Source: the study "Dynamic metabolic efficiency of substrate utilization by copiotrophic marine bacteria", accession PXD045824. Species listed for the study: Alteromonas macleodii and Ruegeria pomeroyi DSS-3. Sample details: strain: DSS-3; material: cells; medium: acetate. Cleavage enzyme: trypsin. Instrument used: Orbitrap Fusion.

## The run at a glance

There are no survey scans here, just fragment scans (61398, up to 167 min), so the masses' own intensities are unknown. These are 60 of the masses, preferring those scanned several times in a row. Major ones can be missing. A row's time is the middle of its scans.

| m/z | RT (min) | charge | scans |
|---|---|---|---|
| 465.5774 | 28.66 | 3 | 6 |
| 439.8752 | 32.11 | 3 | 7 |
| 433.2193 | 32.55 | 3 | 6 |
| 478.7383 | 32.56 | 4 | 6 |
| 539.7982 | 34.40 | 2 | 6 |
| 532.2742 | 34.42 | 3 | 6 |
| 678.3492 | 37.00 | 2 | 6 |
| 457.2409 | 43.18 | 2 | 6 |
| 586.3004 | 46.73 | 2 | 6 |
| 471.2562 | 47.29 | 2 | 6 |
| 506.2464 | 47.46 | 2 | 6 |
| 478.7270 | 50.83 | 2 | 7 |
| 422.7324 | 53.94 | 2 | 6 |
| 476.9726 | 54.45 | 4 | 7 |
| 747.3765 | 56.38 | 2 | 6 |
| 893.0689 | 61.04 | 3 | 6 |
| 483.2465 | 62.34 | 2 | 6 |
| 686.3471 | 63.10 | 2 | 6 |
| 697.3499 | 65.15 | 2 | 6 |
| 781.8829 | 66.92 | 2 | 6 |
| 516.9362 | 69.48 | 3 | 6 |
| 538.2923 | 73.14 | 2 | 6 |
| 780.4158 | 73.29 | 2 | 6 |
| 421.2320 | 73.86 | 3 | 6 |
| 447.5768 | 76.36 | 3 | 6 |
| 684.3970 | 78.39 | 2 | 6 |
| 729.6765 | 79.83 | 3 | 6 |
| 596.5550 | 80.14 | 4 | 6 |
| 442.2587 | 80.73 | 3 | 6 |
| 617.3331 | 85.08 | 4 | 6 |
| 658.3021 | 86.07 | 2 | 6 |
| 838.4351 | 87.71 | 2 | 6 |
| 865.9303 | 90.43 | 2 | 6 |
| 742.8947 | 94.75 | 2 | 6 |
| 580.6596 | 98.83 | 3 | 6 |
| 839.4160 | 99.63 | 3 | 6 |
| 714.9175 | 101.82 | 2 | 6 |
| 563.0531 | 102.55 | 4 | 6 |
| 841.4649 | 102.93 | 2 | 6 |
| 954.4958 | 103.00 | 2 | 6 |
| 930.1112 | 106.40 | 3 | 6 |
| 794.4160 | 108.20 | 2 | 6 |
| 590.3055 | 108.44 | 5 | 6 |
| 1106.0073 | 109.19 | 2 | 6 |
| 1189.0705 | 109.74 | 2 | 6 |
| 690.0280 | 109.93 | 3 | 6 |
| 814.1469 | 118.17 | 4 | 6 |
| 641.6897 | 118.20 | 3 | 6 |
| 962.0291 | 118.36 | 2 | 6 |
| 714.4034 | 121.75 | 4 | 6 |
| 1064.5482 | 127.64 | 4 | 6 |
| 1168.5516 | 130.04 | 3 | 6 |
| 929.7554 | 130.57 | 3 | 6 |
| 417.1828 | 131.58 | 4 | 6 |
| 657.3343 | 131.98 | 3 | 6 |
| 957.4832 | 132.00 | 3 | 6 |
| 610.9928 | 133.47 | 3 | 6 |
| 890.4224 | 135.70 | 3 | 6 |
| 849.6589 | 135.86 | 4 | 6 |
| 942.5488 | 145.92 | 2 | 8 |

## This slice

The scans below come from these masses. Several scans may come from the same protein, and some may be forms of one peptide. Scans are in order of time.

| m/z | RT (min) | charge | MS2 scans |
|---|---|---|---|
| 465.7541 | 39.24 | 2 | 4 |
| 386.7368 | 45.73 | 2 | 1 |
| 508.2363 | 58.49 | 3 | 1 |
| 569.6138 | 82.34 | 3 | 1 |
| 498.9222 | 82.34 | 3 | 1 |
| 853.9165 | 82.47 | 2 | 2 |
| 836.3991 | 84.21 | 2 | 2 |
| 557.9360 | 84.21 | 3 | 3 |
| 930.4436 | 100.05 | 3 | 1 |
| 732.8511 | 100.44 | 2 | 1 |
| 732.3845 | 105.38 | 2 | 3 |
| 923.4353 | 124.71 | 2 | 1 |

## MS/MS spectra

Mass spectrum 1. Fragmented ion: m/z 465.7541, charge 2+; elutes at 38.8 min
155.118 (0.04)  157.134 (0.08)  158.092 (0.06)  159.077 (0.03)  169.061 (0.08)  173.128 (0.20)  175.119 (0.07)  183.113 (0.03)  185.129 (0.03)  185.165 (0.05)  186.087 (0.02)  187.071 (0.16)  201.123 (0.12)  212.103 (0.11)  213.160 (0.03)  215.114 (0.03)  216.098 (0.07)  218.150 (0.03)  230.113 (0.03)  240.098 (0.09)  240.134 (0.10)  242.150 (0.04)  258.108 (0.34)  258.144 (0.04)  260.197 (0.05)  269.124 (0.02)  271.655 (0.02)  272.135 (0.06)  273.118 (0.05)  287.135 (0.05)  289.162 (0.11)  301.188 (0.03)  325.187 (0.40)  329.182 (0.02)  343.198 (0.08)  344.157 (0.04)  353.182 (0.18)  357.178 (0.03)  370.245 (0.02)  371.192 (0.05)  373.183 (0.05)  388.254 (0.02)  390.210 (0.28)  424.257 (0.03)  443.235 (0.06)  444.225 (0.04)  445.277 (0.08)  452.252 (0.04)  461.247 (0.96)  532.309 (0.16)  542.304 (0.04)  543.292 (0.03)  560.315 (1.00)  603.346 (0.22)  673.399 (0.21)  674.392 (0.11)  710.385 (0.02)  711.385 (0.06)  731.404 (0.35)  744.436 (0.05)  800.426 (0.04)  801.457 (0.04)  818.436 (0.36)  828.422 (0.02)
Likeliest peptide: EGAIVATGGR, probability 99%
Protein: Phosphoribosylamine--glycine ligase (purD, Q5LTR8)
Annotated peaks: y6 at 560.315, y5 at 461.247, b3 at 258.108, y4 at 390.210, y7 at 673.399, b4-H2O at 353.182, b2 at 187.071, y3 at 289.162, b3-H2O at 240.098, a4 at 343.198, internal AI-CO at 157.134, b2-H2O at 169.061, y1 at 175.119, internal TGG at 216.098, y1-NH3 at 158.092, y5-H2O at 443.235, y3-NH3 at 272.135, internal IV-CO at 185.165, y4-NH3 at 373.183, b4 at 371.192, internal ATGG at 287.135, y8 at 744.436, y9 at 801.457, y5-NH3 at 444.225, y6-H2O at 542.304, b5-H2O at 452.252, internal GAI at 242.150, a2 at 159.077, internal IV at 213.160, a3 at 230.113, y6-NH3 at 543.292, internal AI at 185.129, y2-NH3 at 215.114, y6-H2O 2+ at 271.655
Further peaks fit a co-eluting peptide: LSGAASGQLK (2+, m/z 466.26): b2 at 201.123, b3 at 258.144, y2 at 260.197, b4 at 329.182, y3 at 388.254, y4 at 445.277, y5 at 532.309, y6 at 603.346, y8 at 731.404, y9 at 818.436

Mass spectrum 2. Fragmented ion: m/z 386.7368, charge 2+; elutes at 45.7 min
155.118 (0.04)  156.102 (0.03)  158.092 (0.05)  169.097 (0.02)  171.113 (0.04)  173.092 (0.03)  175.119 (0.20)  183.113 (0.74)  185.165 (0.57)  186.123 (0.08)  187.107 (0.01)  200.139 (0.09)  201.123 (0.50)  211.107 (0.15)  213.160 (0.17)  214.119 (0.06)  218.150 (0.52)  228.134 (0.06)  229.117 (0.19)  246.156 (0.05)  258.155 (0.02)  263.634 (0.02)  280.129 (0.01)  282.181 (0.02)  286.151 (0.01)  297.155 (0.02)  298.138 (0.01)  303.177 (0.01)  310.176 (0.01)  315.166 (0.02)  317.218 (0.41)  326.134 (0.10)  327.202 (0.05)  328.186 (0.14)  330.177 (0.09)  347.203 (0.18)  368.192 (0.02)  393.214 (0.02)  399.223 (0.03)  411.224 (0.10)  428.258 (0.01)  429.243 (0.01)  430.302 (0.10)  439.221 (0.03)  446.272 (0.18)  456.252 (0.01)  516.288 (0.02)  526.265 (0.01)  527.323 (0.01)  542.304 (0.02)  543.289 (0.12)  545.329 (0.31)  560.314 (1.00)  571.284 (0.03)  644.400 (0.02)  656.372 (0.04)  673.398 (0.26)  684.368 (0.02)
Likeliest peptide: VLNVTAR, probability 99%
Protein: Phosphoribosylamine--glycine ligase (purD, Q5LTR8)
Annotated peaks: y5 at 560.314, internal VT-H2O at 183.113, a2 at 185.165, internal VT at 201.123, y6 at 673.398, y1 at 175.119, y4 at 446.272, y3 at 347.203, b2 at 213.160, y5-NH3 at 543.289, y3-NH3 at 330.177, internal LN-CO at 200.139, internal NV-CO at 186.123, internal LN at 228.134, internal NV at 214.119, y1-NH3 at 158.092, b3 at 327.202, y2 at 246.156, y6-NH3 at 656.372, internal TA at 173.092, internal NVT-H2O at 297.155, internal NVT at 315.166, y5-H2O at 542.304, b3-NH3 at 310.176, y4-H2O at 428.258, b5 at 527.323, y4-NH3 at 429.243
Further peaks fit a co-eluting peptide: EVDIVAK (2+, m/z 387.22): y2 at 218.150, b2 at 229.117, y3 at 317.218, y4 at 430.302, y5 at 545.329, y6 at 644.400

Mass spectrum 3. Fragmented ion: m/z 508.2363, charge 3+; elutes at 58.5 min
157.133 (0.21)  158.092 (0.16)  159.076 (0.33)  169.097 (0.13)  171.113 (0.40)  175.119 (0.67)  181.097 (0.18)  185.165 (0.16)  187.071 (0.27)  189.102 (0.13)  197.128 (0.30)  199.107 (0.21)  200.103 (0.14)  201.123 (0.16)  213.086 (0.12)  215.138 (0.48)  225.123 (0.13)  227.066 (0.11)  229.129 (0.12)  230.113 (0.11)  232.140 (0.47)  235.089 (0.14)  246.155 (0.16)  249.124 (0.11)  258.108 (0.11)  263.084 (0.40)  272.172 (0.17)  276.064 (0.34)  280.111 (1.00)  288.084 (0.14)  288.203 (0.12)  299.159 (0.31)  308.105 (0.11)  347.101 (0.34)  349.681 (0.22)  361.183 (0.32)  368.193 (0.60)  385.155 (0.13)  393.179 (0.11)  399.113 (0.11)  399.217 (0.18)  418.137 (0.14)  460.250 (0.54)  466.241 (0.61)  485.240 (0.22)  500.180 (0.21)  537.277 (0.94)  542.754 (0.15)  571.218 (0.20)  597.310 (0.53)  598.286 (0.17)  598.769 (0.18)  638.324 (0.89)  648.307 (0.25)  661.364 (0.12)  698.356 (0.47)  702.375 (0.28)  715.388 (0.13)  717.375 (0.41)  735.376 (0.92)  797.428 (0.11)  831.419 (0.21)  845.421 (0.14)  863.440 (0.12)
Likeliest peptide: EIC(+57.02)DAAGAPTAGYAR, probability 99%
Protein: Phosphoribosylamine--glycine ligase (purD, Q5LTR8)
Annotated peaks: y5 at 537.277, y7 at 735.376, y6 at 638.324, y1 at 175.119, y4 at 466.241, y7 2+ at 368.193, a2 at 215.138, internal C(+57.02)DA at 347.101, b4-H2O at 500.180, b5-H2O at 571.218, y1-NH3 at 158.092, y2 at 246.155, y9-H2O at 845.421, internal C(+57.02)DAA at 418.137, internal AAG at 200.103, b2-H2O at 225.123, b3-H2O at 385.155, y9 at 863.440, y2-NH3 at 229.129, internal TAG at 230.113, internal TAGY at 393.179, internal DAA at 258.108
Further peaks fit a co-eluting peptide: C(+57.02)FEDGDVTHVEGR (3+, m/z 507.55): y2 at 232.140, b2 at 308.105, y3 at 361.183, y4 at 460.250, y5 at 597.310, y6 at 698.356, y7 at 797.428

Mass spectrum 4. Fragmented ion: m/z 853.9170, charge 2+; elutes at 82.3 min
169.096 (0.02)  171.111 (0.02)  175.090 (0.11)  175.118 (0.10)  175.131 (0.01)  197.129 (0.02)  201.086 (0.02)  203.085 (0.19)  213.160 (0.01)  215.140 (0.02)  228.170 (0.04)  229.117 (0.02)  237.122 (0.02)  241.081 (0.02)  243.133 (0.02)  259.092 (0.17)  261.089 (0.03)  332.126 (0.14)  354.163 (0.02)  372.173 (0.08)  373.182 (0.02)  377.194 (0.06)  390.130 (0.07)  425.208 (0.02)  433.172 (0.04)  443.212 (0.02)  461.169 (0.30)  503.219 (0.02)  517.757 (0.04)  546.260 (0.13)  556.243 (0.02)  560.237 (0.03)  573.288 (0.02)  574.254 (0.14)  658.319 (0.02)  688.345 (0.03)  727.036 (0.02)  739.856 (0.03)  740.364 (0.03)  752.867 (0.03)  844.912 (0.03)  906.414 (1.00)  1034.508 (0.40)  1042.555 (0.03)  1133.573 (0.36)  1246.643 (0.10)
Likeliest peptide: AMEEIVKPTMAEMAR, probability 99%
Protein: Phosphoribosylamine--glycine ligase (purD, Q5LTR8)
Annotated peaks: y8 at 906.414, y9 at 1034.508, y10 at 1133.573, b4 at 461.169, b2 at 203.085, internal EE at 259.092, b5 at 574.254, b3 at 332.126, a5 at 546.260, a2 at 175.090, y1 at 175.118, y11 at 1246.643, internal EEI at 372.173, internal MEE at 390.130, y3 at 377.194, a4 at 433.172, internal VK at 228.170, y9 2+ at 517.757, y12 2+ at 688.345, internal ME at 261.089, y13 2+ at 752.867, precursor-H2O 2+ at 844.912, internal EI-CO at 215.140, internal EEI-H2O at 354.163, b5-H2O at 556.243, internal EE-H2O at 241.081, internal AE at 201.086, internal EI at 243.133, internal IV at 213.160

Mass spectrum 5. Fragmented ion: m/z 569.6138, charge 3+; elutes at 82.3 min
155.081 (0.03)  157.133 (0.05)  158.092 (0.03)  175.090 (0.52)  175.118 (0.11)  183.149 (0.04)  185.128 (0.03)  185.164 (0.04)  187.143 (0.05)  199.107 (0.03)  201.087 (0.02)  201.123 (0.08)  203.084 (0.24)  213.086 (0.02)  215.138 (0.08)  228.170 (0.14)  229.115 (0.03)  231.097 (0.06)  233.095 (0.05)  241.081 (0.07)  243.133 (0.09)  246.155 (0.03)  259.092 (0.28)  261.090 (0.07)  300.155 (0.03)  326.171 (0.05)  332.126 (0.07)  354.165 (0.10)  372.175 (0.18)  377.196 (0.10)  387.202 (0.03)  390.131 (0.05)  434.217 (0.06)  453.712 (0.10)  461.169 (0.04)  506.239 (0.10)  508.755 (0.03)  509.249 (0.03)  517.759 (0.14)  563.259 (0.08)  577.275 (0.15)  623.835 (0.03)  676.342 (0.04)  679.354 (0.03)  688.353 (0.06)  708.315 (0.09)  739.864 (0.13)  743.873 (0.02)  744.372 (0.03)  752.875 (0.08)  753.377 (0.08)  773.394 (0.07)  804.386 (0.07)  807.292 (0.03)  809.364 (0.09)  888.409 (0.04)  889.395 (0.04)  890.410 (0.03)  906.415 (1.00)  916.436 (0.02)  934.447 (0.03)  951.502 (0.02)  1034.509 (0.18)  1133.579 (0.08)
The same neutral mass as scan 4, at another charge and at about the same time. Shared peaks include that scan's y1, y3, y8, y9, y9 2+, y10, y12 2+ and y13 2+.
Likeliest peptide: AMEEIVKPTMAEMAR, probability 99%
Protein: Phosphoribosylamine--glycine ligase (purD, Q5LTR8)
Annotated peaks: y8 at 906.415, a2 at 175.090, internal EE at 259.092, b2 at 203.084, internal EEI at 372.175, y9 at 1034.509, y5 at 577.275, y9 2+ at 517.759, internal VK at 228.170, y1 at 175.118, y3 at 377.196, y4 at 506.239, internal EEI-H2O at 354.165, y8 2+ at 453.712, y7 at 809.364, y6 at 708.315, internal EI at 243.133, y13 2+ iso1 at 753.377, internal EI-CO at 215.138, y10 at 1133.579, y13 2+ at 752.875, b3 at 332.126, internal ME at 261.090, internal EE-H2O at 241.081, y12 2+ at 688.353, internal EE-CO at 231.097, internal MEE at 390.131, internal TM at 233.095, b4 at 461.169, y8-H2O at 888.409, y8-NH3 at 889.395, y9-NH3 2+ at 509.249, internal PT at 199.107, y13-H2O 2+ iso1 at 744.372, y9-H2O 2+ at 508.755, y11 2+ at 623.835, y2 at 246.155, y1-NH3 at 158.092, y12-H2O 2+ at 679.354, internal AE at 201.087, y13-H2O 2+ at 743.873

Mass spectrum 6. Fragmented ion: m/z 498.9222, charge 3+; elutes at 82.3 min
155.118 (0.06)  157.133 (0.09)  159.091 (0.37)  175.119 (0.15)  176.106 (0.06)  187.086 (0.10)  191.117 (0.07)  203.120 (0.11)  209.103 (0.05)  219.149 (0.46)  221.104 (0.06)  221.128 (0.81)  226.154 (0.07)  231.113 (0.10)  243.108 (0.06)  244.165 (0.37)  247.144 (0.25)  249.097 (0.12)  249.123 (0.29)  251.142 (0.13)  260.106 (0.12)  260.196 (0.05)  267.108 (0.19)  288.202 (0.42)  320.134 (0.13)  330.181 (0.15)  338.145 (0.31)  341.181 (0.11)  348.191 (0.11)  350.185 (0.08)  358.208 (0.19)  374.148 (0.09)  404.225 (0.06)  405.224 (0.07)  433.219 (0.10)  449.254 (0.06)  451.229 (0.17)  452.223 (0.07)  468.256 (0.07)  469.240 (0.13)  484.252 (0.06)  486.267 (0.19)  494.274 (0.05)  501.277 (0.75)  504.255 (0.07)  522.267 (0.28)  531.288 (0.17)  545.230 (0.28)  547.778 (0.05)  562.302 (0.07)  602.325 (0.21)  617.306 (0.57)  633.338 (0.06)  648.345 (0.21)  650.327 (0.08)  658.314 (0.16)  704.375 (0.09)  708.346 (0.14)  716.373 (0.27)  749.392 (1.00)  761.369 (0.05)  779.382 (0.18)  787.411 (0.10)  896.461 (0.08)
Likeliest peptide: EHALAWAVMQNPK, probability 99%
Protein: Phosphoribosylamine--glycine ligase (purD, Q5LTR8)
Annotated peaks: y5 at 617.306, y2 at 244.165, imm W at 159.091, b3 at 338.145, b5 at 522.267, y6 at 716.373, y3 at 358.208, b2 at 267.108, y4 at 486.267, b7 at 779.382, b4 at 451.229, b6 at 708.346, y4-NH3 at 469.240, b3-H2O at 320.134, b2-H2O at 249.097, y3-NH3 at 341.181, b4-H2O at 433.219, y7 at 787.411, internal MQN at 374.148, b5-H2O at 504.255, y4-H2O at 468.256, y2-H2O at 226.154, b7-H2O at 761.369, a5 at 494.274
Further peaks fit a co-eluting peptide: VFTFPTAGR (2+, m/z 498.27): y1 at 175.119, b2 at 247.144, b3 at 348.191, y4 at 404.225, y5 at 501.277, y6 at 648.345, y7 at 749.392, y8 at 896.461

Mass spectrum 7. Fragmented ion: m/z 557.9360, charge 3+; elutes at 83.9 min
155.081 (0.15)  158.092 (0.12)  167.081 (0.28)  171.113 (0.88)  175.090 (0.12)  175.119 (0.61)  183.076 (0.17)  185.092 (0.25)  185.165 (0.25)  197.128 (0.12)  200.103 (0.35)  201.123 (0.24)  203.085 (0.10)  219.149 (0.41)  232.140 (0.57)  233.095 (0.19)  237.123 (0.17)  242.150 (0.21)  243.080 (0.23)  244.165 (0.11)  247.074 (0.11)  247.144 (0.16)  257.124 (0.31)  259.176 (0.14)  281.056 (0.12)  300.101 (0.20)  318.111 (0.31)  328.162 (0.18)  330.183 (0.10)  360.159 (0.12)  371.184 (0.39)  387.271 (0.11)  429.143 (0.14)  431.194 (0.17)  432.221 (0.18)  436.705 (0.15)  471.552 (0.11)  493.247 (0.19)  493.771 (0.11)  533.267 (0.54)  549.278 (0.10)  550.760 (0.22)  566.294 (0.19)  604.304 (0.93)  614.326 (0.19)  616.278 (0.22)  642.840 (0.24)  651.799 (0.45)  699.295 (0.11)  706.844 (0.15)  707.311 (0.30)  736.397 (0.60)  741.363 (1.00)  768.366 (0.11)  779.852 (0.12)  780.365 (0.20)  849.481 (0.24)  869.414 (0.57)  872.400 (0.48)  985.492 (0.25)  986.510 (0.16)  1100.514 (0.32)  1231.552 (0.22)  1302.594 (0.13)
Likeliest peptide: LGAQAMDLMHATAEGR, probability 99%
Protein: Phosphoribosylamine--glycine ligase (purD, Q5LTR8)
Annotated peaks: y7 at 741.363, y6 at 604.304, b2 at 171.113, y1 at 175.119, y2 at 232.140, y5 at 533.267, y8 at 872.400, y12 2+ at 651.799, y7 2+ at 371.184, internal AQ at 200.103, y10 at 1100.514, internal GAQ at 257.124, internal AMD at 318.111, y13-NH3 2+ at 707.311, y9 at 985.492, y10 2+ at 550.760, y11 2+ at 616.278, y11 at 1231.552, b3 at 242.150, y9 2+ at 493.247, internal GAQA at 328.162, y4 at 432.221, internal AMDL at 431.194, y8 2+ at 436.705, y12 at 1302.594, internal MDL at 360.159, internal AM-CO at 175.090, y1-NH3 at 158.092, y15 2+ at 779.852, internal MD at 247.074, internal AM at 203.085

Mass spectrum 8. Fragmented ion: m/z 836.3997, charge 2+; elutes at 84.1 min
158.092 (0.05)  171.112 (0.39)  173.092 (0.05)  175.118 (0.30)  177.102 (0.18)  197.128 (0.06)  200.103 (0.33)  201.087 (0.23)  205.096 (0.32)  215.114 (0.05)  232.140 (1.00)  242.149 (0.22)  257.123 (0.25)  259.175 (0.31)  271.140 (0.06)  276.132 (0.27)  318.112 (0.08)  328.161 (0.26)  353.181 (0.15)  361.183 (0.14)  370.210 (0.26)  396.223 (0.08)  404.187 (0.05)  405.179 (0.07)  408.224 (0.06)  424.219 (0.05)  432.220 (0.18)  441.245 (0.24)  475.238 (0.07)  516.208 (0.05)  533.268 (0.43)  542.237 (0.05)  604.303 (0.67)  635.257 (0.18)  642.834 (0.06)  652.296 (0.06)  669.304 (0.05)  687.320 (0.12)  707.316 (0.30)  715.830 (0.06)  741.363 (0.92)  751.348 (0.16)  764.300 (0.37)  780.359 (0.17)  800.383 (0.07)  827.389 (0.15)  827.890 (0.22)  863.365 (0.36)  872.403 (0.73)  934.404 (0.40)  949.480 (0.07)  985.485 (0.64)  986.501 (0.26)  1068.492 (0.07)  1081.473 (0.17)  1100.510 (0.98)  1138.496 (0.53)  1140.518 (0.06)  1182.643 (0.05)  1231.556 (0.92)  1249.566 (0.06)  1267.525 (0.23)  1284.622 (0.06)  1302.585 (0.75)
The same neutral mass as scan 7, at another charge and at about the same time. The peaks in common include scan 7's y5, y6, y7, y8, y9, y10, y11 and y12.
Likeliest peptide: LGAQAMDLMHATAEGR, probability 99%
Protein: Phosphoribosylamine--glycine ligase (purD, Q5LTR8)
Annotated peaks: y2 at 232.140, y10 at 1100.510, y11 at 1231.556, y7 at 741.363, y12 at 1302.585, y8 at 872.403, y6 at 604.303, y9 at 985.485, y5 at 533.268, b2 at 171.112, internal AQ at 200.103, y13-NH3 2+ at 707.316, y1 at 175.118, b4 at 370.210, internal GAQA at 328.161, internal GAQ at 257.123, b5 at 441.245, internal AE at 201.087, b3 at 242.149, precursor-NH3 2+ at 827.890, y4 at 432.220, y14 2+ at 751.348, precursor-H2O 2+ at 827.389, b4-NH3 at 353.181, y3 at 361.183, internal AMD at 318.112, b10 at 1068.492, internal AQA at 271.140, y13 2+ at 715.830, b7-H2O at 669.304, internal AT at 173.092, y1-NH3 at 158.092, y2-NH3 at 215.114, b5-NH3 at 424.219
Further peaks fit a co-eluting peptide: GFAEEGFAVEC(+57.02)AGDGR (2+, m/z 836.35): b2 at 205.096, b3 at 276.132, y4 at 404.187, b4 at 405.179, y6 at 635.257, y7 at 764.300, y8 at 863.365, y9 at 934.404, y10 at 1081.473, y11 at 1138.496

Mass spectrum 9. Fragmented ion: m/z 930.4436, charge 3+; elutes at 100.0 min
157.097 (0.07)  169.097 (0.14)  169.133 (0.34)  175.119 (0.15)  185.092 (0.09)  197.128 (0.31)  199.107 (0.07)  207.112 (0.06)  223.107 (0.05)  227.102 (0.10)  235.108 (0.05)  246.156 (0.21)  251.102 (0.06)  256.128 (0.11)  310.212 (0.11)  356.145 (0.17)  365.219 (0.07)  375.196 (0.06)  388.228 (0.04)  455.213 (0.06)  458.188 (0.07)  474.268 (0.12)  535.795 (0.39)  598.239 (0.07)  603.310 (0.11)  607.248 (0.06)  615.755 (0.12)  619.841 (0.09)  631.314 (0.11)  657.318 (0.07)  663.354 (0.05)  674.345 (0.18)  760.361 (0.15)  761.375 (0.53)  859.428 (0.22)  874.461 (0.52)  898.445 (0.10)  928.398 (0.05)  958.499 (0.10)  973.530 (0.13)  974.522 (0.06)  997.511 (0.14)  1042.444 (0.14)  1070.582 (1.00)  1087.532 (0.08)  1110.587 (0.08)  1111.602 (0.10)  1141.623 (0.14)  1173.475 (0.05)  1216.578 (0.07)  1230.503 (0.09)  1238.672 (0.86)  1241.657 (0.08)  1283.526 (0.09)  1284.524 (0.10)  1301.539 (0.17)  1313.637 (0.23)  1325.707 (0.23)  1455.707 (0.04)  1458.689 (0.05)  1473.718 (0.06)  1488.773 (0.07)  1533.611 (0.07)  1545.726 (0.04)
Likeliest peptide: VGEGDTGPNTGGMGAYSPAPVLSAEVEAR, probability 90%
Protein: Phosphoribosylamine--glycine ligase (purD, Q5LTR8)
Annotated peaks: y10 at 1070.582, y12 at 1238.672, y7 at 761.375, y8 at 874.461, y10 2+ at 535.795, internal PV-CO at 169.133, internal PV at 197.128, y13 at 1325.707, y2 at 246.156, y6 at 674.345, b15 at 1301.539, y1 at 175.119, b12 at 1042.444, y11 at 1141.623, internal PA at 169.097, y9 at 973.530, y4 at 474.268, internal TGP at 256.128, internal PVL at 310.212, y5 at 603.310, b15-NH3 at 1284.524, b15-H2O at 1283.526, internal SP at 185.092, b14 at 1230.503, y12 2+ at 619.841, y22 2+ at 1087.532, internal PAPV at 365.219, b17-H2O at 1533.611, b5 at 458.188, y14 at 1488.773, y6-NH3 at 657.318, b2 at 157.097, internal YS at 251.102, y3 at 375.196, internal AY-CO at 207.112, internal AY at 235.108, y13 2+ at 663.354, b10 at 928.398, internal YS-CO at 223.107, b13 at 1173.475

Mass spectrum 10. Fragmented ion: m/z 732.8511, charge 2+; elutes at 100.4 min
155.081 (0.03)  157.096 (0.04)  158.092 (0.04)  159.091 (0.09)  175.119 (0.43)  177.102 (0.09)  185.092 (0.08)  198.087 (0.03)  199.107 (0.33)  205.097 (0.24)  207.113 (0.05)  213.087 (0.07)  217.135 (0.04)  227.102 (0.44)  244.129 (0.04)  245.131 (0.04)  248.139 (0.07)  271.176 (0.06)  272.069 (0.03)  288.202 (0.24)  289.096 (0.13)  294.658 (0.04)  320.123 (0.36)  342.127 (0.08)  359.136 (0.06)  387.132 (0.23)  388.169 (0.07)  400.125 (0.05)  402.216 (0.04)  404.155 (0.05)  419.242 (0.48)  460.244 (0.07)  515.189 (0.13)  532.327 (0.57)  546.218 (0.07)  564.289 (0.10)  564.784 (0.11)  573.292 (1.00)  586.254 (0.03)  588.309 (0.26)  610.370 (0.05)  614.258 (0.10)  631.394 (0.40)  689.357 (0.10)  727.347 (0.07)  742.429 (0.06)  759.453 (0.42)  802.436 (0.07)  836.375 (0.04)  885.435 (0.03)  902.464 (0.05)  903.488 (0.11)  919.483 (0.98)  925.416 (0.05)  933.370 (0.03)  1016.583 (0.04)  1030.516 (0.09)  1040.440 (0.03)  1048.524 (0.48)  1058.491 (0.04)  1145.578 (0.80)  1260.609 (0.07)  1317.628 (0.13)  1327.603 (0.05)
Likeliest peptide: FGDPEC(+57.02)QVLMLR, probability 99%
Protein: Phosphoribosylamine--glycine ligase (purD, Q5LTR8)
Annotated peaks: y9 2+ at 573.292, y7 at 919.483, y9 at 1145.578, y4 at 532.327, y8 at 1048.524, y3 at 419.242, internal PE at 227.102, y1 at 175.119, y6 at 759.453, y5 at 631.394, b3 at 320.123, internal PE-CO at 199.107, y2 at 288.202, b2 at 205.097, internal PEC(+57.02) at 387.132, internal C(+57.02)Q at 289.096, internal PEC(+57.02)Q at 515.189, y11 at 1317.628, y9-NH3 2+ at 564.784, internal PEC(+57.02)QV at 614.258, y9-H2O 2+ at 564.289, y8-H2O at 1030.516, a2 at 177.102, internal DP-CO at 185.092, internal DPE at 342.127, y7 2+ at 460.244, internal DP at 213.087, internal PEC(+57.02)QVL at 727.347, b5 at 546.218, y10 at 1260.609, y6-NH3 at 742.429, y2-NH3 at 271.176, y7-NH3 at 902.464, y1-NH3 at 158.092, internal LM-CO at 217.135, y3-NH3 at 402.216, internal LM at 245.131, b8 at 933.370

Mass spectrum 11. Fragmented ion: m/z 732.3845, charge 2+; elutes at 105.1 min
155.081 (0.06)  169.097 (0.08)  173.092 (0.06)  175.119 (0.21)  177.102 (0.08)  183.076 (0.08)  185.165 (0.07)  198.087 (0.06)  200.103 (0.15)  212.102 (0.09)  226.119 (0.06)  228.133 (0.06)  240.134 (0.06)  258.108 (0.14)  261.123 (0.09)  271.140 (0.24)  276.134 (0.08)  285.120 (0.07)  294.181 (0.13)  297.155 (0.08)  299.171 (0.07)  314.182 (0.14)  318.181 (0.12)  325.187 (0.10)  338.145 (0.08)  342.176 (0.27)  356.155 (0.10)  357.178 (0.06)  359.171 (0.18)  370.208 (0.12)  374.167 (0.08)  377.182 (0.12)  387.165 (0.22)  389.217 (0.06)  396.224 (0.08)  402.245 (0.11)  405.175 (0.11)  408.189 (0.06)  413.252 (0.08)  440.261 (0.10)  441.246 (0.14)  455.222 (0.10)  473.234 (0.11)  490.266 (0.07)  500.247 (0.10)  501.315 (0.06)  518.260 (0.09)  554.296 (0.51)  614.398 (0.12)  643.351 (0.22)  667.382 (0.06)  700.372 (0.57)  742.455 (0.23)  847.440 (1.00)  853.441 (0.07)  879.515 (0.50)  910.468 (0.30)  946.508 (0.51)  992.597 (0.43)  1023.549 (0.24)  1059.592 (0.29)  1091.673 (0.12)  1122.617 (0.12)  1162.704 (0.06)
Likeliest peptide: EAGFLVFGPSAAAAR, probability 99%
Protein: Phosphoribosylamine--glycine ligase (purD, Q5LTR8)
Annotated peaks: y9 at 847.440, y8 at 700.372, y10 at 946.508, y11 at 1059.592, y8-NH3 2+ at 342.176, b4-H2O at 387.165, y7 at 643.351, y1 at 175.119, b3 at 258.108, a4 at 377.182, internal GFL at 318.181, b4 at 405.175, b5-H2O at 500.247, b5 at 518.260, b2-H2O at 183.076, internal AGF at 276.134, a5 at 490.266, a2 at 173.092, internal AGFL at 389.217
Further peaks fit a co-eluting peptide: AAAGAVIGGELPYFK (2+, m/z 732.40): b4 at 271.140, y2 at 294.181, b6 at 441.246, y4 at 554.296, y5 at 667.382, y7 at 853.441, y8 at 910.468, y9 at 1023.549, y10 at 1122.617

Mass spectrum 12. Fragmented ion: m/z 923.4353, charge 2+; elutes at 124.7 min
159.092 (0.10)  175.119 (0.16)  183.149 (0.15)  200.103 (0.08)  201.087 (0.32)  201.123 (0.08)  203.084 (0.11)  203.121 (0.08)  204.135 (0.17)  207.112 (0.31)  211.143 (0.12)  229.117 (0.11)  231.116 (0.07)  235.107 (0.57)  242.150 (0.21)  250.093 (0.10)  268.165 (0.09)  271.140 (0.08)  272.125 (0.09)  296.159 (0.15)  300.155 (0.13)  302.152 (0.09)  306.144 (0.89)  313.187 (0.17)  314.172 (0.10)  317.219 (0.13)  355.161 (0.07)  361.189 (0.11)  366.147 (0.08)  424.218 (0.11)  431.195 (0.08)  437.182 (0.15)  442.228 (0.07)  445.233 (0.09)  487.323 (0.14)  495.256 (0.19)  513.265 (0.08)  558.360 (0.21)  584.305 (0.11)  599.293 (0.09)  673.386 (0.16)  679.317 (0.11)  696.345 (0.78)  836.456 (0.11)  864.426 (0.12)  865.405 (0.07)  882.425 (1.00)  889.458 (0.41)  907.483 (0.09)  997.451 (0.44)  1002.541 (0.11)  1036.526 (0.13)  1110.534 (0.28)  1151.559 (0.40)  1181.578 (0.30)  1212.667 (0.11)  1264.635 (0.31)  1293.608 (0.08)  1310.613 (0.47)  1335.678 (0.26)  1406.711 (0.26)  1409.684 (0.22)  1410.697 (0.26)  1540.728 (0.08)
Likeliest peptide: AYAMVEAIDWPGGFYR, probability 99%
Protein: Phosphoribosylamine--glycine ligase (purD, Q5LTR8)
Annotated peaks: y7 at 882.425, b3 at 306.144, y6 at 696.345, b2 at 235.107, y11 at 1310.613, y8 at 997.451, internal EA at 201.087, a2 at 207.112, y10 at 1181.578, y9 at 1110.534, y12 iso1 at 1410.697, y12 at 1409.684, y1 at 175.119, b4 at 437.182, internal EAI-H2O at 296.159, internal VEA at 300.155, y6-NH3 at 679.317, internal AM at 203.084, internal VE at 229.117, imm W at 159.092, internal EAI at 314.172, internal AMV at 302.152, y5 at 599.293, internal YAM at 366.147, internal AMVE at 431.195, internal VE-CO at 201.123, internal MV-CO at 203.121, y13 at 1540.728, internal MV at 231.116, y7-NH3 at 865.405

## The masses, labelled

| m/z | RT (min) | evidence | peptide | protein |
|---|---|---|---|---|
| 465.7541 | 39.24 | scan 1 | EGAIVATGGR | purD |
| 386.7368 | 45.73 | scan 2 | VLNVTAR | purD |
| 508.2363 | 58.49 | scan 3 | EIC(+57.02)DAAGAPTAGYAR | purD |
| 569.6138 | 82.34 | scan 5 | AMEEIVKPTMAEMAR | purD |
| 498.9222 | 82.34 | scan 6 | EHALAWAVMQNPK | purD |
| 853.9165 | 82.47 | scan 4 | AMEEIVKPTMAEMAR | purD |
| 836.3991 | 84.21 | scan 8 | LGAQAMDLMHATAEGR | purD |
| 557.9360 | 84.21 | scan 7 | LGAQAMDLMHATAEGR | purD |
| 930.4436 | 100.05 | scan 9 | VGEGDTGPNTGGMGAYSPAPVLSAEVEAR | purD |
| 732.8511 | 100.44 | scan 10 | FGDPEC(+57.02)QVLMLR | purD |
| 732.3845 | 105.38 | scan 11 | EAGFLVFGPSAAAAR | purD |
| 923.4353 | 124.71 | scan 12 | AYAMVEAIDWPGGFYR | purD |

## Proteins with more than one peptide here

- Scans 1, 2, 3, 4, 5, 6, 7, 8, 9, 10, 11 and 12: 10 peptides of Phosphoribosylamine--glycine ligase (purD, Q5LTR8). These scans cover residues 12-24, 84-98, 108-122, 215-258, 287-314, 370-386 and 397-412 of its 420 residues.